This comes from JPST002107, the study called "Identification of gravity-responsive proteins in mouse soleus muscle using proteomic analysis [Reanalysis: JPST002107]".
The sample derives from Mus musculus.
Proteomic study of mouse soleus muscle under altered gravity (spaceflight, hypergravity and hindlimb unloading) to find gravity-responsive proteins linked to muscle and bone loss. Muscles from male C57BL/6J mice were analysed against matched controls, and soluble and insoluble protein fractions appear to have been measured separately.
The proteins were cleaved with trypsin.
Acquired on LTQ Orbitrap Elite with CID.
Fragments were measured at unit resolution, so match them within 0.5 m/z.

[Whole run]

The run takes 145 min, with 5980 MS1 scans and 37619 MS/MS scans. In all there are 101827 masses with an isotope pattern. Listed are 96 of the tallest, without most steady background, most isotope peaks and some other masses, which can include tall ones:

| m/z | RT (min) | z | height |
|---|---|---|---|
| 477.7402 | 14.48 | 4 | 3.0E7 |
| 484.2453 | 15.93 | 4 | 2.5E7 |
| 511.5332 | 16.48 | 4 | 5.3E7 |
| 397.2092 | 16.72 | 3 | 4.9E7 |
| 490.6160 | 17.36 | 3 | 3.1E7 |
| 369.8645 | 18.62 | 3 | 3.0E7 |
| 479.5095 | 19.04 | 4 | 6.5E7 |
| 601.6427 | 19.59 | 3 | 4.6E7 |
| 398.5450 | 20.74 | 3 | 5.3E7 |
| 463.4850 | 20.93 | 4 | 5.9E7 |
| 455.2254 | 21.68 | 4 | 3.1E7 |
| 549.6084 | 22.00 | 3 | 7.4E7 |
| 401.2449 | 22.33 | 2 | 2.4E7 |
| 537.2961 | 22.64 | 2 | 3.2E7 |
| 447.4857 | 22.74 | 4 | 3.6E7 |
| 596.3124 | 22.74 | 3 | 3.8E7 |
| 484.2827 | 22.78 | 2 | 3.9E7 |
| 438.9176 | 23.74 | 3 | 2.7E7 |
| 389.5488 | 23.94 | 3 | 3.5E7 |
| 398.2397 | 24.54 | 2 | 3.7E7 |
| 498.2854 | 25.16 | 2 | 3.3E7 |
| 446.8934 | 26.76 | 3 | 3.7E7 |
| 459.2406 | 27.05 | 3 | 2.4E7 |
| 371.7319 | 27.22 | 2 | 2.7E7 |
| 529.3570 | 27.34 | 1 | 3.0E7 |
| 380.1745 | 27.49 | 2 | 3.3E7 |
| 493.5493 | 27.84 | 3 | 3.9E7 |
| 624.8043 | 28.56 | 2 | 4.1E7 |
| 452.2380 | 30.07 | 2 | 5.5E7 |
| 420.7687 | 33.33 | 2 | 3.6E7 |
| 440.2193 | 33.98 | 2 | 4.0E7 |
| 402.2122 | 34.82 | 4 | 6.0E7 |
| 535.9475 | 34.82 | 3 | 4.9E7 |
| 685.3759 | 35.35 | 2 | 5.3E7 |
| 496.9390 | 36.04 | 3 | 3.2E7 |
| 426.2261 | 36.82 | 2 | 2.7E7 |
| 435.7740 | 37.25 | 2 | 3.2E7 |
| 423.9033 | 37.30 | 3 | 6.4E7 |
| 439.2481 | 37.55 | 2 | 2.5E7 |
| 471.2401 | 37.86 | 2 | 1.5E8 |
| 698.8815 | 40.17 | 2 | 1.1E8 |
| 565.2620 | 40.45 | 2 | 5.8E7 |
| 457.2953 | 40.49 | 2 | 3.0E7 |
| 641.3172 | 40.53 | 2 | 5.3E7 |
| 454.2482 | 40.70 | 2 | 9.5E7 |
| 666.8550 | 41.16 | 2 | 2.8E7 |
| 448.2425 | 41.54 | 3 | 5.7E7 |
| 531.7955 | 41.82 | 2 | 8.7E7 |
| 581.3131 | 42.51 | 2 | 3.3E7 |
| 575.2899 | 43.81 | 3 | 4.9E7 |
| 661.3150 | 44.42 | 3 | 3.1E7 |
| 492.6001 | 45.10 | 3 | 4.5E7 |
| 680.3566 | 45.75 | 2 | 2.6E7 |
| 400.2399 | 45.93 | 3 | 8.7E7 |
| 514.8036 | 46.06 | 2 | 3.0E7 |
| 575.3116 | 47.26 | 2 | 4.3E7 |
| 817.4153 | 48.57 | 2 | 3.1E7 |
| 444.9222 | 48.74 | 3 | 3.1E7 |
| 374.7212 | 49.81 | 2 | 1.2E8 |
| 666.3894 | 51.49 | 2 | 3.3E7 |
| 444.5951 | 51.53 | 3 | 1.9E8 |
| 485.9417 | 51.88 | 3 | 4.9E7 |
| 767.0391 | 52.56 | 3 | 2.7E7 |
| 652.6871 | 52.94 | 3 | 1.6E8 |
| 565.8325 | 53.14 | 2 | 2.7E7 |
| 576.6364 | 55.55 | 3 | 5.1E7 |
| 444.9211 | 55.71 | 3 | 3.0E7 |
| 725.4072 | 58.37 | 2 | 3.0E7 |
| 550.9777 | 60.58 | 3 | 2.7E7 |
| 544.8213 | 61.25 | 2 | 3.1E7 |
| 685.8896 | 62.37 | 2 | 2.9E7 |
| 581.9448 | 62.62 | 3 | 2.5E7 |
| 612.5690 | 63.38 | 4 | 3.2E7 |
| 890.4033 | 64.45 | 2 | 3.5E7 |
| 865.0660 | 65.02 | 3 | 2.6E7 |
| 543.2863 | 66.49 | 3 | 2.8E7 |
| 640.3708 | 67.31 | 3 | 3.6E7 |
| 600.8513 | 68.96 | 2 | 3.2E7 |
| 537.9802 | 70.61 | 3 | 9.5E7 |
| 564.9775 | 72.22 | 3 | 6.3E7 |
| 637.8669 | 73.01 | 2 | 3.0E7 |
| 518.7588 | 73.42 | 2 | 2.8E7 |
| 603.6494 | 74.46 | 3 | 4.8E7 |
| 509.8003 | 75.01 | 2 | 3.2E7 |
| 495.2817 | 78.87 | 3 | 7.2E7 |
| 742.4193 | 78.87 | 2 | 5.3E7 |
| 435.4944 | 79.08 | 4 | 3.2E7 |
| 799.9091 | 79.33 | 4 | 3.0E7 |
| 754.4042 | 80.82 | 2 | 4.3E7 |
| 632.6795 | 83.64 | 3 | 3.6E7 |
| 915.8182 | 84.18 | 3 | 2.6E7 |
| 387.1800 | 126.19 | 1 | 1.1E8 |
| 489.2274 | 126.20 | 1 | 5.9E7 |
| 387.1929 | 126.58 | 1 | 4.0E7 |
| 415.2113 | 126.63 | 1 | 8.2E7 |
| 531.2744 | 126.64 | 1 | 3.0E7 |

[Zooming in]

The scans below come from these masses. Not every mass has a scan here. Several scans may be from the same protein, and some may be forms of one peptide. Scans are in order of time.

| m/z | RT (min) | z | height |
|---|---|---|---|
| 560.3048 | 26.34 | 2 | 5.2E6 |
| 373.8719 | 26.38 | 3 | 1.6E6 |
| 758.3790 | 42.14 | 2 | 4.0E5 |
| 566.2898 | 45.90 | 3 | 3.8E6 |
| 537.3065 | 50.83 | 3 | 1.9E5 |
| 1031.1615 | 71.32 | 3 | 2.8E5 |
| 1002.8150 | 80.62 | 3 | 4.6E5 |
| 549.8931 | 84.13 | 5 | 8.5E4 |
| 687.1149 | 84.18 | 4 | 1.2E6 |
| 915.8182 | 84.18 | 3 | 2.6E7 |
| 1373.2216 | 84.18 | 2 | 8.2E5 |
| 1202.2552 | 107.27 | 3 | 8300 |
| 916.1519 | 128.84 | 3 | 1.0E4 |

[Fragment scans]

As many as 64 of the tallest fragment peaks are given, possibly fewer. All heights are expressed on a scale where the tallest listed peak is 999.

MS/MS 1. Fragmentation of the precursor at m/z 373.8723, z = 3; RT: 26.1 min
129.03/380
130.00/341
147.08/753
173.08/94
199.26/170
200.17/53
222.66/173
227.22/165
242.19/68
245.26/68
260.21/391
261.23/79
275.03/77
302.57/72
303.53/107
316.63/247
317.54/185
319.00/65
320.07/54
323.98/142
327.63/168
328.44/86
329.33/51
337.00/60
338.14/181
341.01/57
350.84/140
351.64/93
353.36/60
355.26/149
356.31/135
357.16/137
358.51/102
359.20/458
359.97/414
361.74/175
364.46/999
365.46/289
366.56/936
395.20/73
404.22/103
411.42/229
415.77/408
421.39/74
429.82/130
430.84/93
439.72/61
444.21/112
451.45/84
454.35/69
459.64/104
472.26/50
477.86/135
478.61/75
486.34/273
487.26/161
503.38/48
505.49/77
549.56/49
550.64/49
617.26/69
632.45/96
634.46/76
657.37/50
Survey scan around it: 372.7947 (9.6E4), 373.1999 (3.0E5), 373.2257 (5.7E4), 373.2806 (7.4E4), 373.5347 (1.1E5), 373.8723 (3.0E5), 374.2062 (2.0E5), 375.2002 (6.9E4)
Possible sequences: {"KAC(cam)NC(cam)LLLK": "probable, 85%", "none of these": "outside chance, 15%"}
Source protein: Beta-enolase (Eno3, P21550) (or a close relative)
Fragment assignments: 129.03 is y1-H2O; 147.08 is y1; 242.19 is y2-H2O; 260.21 is y2; 323.98 is y5 2+; 355.26 is y3-H2O; 486.34 is y4

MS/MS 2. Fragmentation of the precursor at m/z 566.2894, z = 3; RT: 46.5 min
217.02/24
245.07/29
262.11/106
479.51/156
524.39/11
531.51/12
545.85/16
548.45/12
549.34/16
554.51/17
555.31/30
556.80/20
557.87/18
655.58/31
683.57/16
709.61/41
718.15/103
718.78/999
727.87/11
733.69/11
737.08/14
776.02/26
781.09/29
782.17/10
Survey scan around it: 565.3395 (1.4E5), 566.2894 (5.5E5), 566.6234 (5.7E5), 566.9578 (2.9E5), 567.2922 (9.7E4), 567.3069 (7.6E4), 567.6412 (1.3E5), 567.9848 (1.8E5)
Possible sequences: unidentified

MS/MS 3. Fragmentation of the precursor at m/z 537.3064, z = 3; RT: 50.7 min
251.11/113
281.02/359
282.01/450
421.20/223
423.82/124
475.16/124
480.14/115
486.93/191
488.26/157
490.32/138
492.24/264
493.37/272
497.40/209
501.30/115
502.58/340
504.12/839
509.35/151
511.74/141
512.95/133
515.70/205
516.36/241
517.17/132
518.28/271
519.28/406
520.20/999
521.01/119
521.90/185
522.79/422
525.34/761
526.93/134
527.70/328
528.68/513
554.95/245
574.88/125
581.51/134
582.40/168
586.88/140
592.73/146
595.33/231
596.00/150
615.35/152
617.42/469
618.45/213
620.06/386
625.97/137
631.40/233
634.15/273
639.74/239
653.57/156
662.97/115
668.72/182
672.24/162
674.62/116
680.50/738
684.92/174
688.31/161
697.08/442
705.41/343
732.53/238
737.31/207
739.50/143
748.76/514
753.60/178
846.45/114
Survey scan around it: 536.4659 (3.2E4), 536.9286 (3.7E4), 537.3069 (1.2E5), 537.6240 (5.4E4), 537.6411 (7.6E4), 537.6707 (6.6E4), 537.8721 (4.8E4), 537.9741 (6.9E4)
Possible sequences: {"HLGLPVFNTVK(cam)EAK": "uncertain, 50%", "HLGLPVFNTVKE(cam)AK": "outside chance, 15%", "none of these": "outside chance, 35%"}
Source protein: Succinate--CoA ligase [ADP/GDP-forming] subunit alpha, mitochondrial (Suclg1, Q9WUM5), if the peptide is right
Fragment assignments for the leading candidate: 251.11 is b2; 421.20 is b4; 423.82 is y7 2+; 490.32 is b9 2+ or a5; 497.40 is y8 2+; 518.28 is b5; 595.33 is y10 2+; 617.42 is b6; 618.45 is b6 isotope; 631.40 is y5; 680.50 is y12 2+; 697.08 is b12 2+; 732.53 is y6 or b13 2+; 846.45 is y7

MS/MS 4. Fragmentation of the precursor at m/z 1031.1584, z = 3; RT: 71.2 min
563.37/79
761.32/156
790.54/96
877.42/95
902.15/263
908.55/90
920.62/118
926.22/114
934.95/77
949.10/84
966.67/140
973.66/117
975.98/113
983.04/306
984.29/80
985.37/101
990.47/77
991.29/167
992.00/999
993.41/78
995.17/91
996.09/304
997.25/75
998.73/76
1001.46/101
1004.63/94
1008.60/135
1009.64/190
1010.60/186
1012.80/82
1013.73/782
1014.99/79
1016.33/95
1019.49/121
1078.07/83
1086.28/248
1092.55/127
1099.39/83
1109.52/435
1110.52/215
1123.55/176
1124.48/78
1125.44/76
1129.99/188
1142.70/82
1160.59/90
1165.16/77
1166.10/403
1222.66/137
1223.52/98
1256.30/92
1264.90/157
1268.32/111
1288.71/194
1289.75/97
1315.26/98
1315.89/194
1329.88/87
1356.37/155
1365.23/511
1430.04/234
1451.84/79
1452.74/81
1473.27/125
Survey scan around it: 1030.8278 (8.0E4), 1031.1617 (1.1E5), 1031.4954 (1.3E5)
Possible sequences: {"VITNQYNSPTGLYSSEN(deam)ISNFNNAVESK": "uncertain, 40%", "VITNQYNSPTGLYSSENISN(deam)FNNAVESK": "outside chance, 15%", "VITNQYN(deam)SPTGLYSSENISNFNNAVESK": "outside chance, 5%", "VITN(deam)QYNSPTGLYSSENISNFNNAVESK": "outside chance, 5%", "none of these": "outside chance, 35%"}
Source protein: PDZ and LIM domain protein 1 (Pdlim1, O70400), if the peptide is right
Fragment assignments for the leading candidate: 761.32 is y7; 908.55 is y8; 920.62 is b8; 983.04 is b18-H2O 2+; 992.00 is b18 2+; 1092.55 is b20 2+ or y10-NH3; 1109.52 is y10; 1110.52 is y10 isotope; 1129.99 is y21 2+; 1166.10 is b21 2+; 1222.66 is y11; 1223.52 is y11 isotope; 1288.71 is b12; 1289.75 is b12 isotope; 1315.89 is b24 2+; 1356.37 is b25-H2O 2+; 1365.23 is b25 2+; 1430.04 is b26 2+; 1451.84 is b13; 1452.74 is b13 isotope; 1473.27 is b27 2+

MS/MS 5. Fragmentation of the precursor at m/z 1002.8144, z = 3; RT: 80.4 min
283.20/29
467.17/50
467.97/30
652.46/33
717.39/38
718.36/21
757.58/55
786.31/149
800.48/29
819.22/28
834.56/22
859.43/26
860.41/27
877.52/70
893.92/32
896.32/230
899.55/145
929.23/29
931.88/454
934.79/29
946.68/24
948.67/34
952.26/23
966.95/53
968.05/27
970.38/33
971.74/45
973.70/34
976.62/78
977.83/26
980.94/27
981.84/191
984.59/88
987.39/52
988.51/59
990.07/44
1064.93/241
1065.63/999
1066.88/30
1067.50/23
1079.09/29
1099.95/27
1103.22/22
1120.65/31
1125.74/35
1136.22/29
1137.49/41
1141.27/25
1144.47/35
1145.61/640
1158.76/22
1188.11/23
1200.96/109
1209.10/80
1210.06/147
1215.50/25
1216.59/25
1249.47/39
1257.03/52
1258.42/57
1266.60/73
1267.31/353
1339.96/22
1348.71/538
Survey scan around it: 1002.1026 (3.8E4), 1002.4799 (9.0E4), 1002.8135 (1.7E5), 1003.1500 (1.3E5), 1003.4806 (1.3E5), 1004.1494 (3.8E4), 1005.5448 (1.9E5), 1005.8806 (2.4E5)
Possible sequences: {"YFYDQC(cam)PAVAGYGPIEQ(deam)LPDYNRIR": "uncertain, 55%", "YFYDQC(cam)PAVAGYGPIEQLPDYN(deam)RIR": "outside chance, 30%"}
Source protein: Cytochrome b-c1 complex subunit 1, mitochondrial (Uqcrc1, Q9CZ13)
Fragment assignments for the leading candidate: 283.20 is a2; 717.39 is b5; 786.31 is y13 2+ or b14-H2O 2+; 896.32 is y15 2+; 899.55 is y23 3+; 931.88 is y16 2+; 980.94 is b17 2+; 981.84 is y17 2+; 1065.63 is y19 2+; 1144.47 is b9; 1145.61 is y20 2+; 1200.96 is y21-H2O 2+ or y21-NH3 2+; 1210.06 is y21 2+; 1215.50 is b10; 1267.31 is y22 2+; 1348.71 is y23 2+

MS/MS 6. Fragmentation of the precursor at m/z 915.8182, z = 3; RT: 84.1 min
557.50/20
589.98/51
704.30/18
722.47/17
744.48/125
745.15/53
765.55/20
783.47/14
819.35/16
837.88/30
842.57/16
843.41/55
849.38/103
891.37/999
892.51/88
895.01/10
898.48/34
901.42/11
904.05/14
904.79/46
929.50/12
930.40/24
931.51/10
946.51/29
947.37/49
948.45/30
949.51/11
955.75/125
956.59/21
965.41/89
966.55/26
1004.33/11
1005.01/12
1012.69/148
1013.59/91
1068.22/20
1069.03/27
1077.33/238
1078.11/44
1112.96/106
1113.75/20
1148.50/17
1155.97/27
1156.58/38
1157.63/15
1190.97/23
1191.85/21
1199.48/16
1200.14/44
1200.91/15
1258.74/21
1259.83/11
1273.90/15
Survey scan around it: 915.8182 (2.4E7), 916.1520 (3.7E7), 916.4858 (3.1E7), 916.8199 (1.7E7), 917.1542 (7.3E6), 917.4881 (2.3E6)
Possible sequences: {"SLFSSAENEPPVPLVGNWRPPQPVK": "probable, 90%"}
Source protein: Carbonic anhydrase 3 (Ca3, P16015)
Fragment assignments: 589.98 is y10 2+; 744.48 is y13 2+; 849.38 is y23 3+; 891.37 is y16 2+; 946.51 is y17-H2O 2+; 947.37 is b9-H2O; 955.75 is y17 2+; 965.41 is b9; 966.55 is b9 isotope; 1012.69 is y18 2+; 1077.33 is y19 2+; 1112.96 is y20 2+; 1155.97 is y21 2+; 1258.74 is b12; 1259.83 is b12 isotope

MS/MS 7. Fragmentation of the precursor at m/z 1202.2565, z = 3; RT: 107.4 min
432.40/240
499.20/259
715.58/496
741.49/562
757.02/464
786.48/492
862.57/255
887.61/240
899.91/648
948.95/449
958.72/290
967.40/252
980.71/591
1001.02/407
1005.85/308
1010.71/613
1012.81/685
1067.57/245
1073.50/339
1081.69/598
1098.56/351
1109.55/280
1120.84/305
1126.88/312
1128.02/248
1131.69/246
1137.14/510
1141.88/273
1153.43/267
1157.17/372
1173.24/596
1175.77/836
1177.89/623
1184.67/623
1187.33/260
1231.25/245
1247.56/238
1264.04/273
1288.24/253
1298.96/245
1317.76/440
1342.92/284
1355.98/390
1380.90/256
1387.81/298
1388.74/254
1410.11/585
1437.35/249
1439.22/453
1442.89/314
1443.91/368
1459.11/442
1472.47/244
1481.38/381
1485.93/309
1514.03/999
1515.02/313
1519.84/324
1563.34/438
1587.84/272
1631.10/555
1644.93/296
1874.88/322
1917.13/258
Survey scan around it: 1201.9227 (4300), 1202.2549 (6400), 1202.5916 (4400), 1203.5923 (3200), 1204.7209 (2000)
Possible sequences: {"SSRDQALAEQC(cam)LSALTQC(cam)AASGDGNILALAVDAAR selected as M+1": "favoured, 65%", "SSRDQALAEQC(cam)LSALTQC(cam)AASGDGN(deam)ILALAVDAAR": "outside chance, 15%", "none of these": "outside chance, 20%"}
Source protein: Methylmalonyl-CoA mutase, mitochondrial (Mmut, P16332), if the peptide is right
Fragment assignments for the leading candidate: 432.40 is y4; 715.58 is y7; 786.48 is y8; 899.91 is y9; 958.72 is b9; 1010.71 is b18 2+; 1012.81 is y10; 1081.69 is b20 2+; 1126.88 is y11; 1128.02 is y11 isotope; 1173.24 is y34 3+; 1298.96 is y13; 1355.98 is y14; 1410.11 is b27 2+; 1442.89 is y15; 1514.03 is y16; 1515.02 is y16 isotope; 1631.10 is b15

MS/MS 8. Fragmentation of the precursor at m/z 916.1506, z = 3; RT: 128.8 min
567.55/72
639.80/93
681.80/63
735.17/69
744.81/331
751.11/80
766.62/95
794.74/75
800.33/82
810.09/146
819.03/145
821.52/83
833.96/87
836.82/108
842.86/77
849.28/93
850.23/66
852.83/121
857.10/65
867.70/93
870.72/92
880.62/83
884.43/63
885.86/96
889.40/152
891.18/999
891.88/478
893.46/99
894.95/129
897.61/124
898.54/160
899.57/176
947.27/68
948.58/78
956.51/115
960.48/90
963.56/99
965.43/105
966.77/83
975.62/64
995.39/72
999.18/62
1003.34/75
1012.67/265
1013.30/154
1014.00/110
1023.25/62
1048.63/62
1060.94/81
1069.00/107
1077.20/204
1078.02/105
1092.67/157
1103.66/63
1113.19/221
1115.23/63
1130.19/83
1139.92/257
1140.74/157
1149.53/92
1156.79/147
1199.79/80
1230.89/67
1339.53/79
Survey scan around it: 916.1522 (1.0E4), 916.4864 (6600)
Possible sequences: {"SLFSSAENEPPVPLVGNWRPPQPVK selected as M+1": "uncertain, 40%", "SLFSSAENEPPVPLVGN(deam)WRPPQPVK": "uncertain, 40%", "none of these": "outside chance, 20%"}
Source protein: Carbonic anhydrase 3 (Ca3, P16015), if the peptide is right
Fragment assignments for the leading candidate: 744.81 is y13 2+; 800.33 is y22 3+; 821.52 is y7; 849.28 is y23 3+; 891.18 is y16 2+; 965.43 is b9; 1012.67 is y18 2+; 1077.20 is y19 2+; 1199.79 is y22 2+

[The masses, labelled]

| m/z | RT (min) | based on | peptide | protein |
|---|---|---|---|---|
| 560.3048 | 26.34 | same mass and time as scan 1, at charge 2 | KAC(cam)NC(cam)LLLK | Eno3 (or a close relative) |
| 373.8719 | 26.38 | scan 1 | KAC(cam)NC(cam)LLLK | Eno3 (or a close relative) |
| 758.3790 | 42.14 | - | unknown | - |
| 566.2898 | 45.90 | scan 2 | unknown | - |
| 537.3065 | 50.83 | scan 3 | HLGLPVFNTVK(cam)EAK (only a guess) | Suclg1, if the peptide is right |
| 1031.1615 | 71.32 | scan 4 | VITNQYNSPTGLYSSEN(deam)ISNFNNAVESK (only a guess) | Pdlim1, if the peptide is right |
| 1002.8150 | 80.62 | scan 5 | YFYDQC(cam)PAVAGYGPIEQ(deam)LPDYNRIR (site uncertain) | Uqcrc1 |
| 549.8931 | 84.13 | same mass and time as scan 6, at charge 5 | SLFSSAENEPPVPLVGNWRPPQPVK | Ca3 |
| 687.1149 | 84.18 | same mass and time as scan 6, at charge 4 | SLFSSAENEPPVPLVGNWRPPQPVK | Ca3 |
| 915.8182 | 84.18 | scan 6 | SLFSSAENEPPVPLVGNWRPPQPVK | Ca3 |
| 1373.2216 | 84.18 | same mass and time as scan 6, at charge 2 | SLFSSAENEPPVPLVGNWRPPQPVK | Ca3 |
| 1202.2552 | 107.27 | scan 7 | SSRDQALAEQC(cam)LSALTQC(cam)AASGDGNILALAVDAAR selected as M+1 (uncertain) | Mmut, if the peptide is right |
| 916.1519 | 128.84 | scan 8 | SLFSSAENEPPVPLVGNWRPPQPVK selected as M+1 (only a guess) | Ca3, if the peptide is right |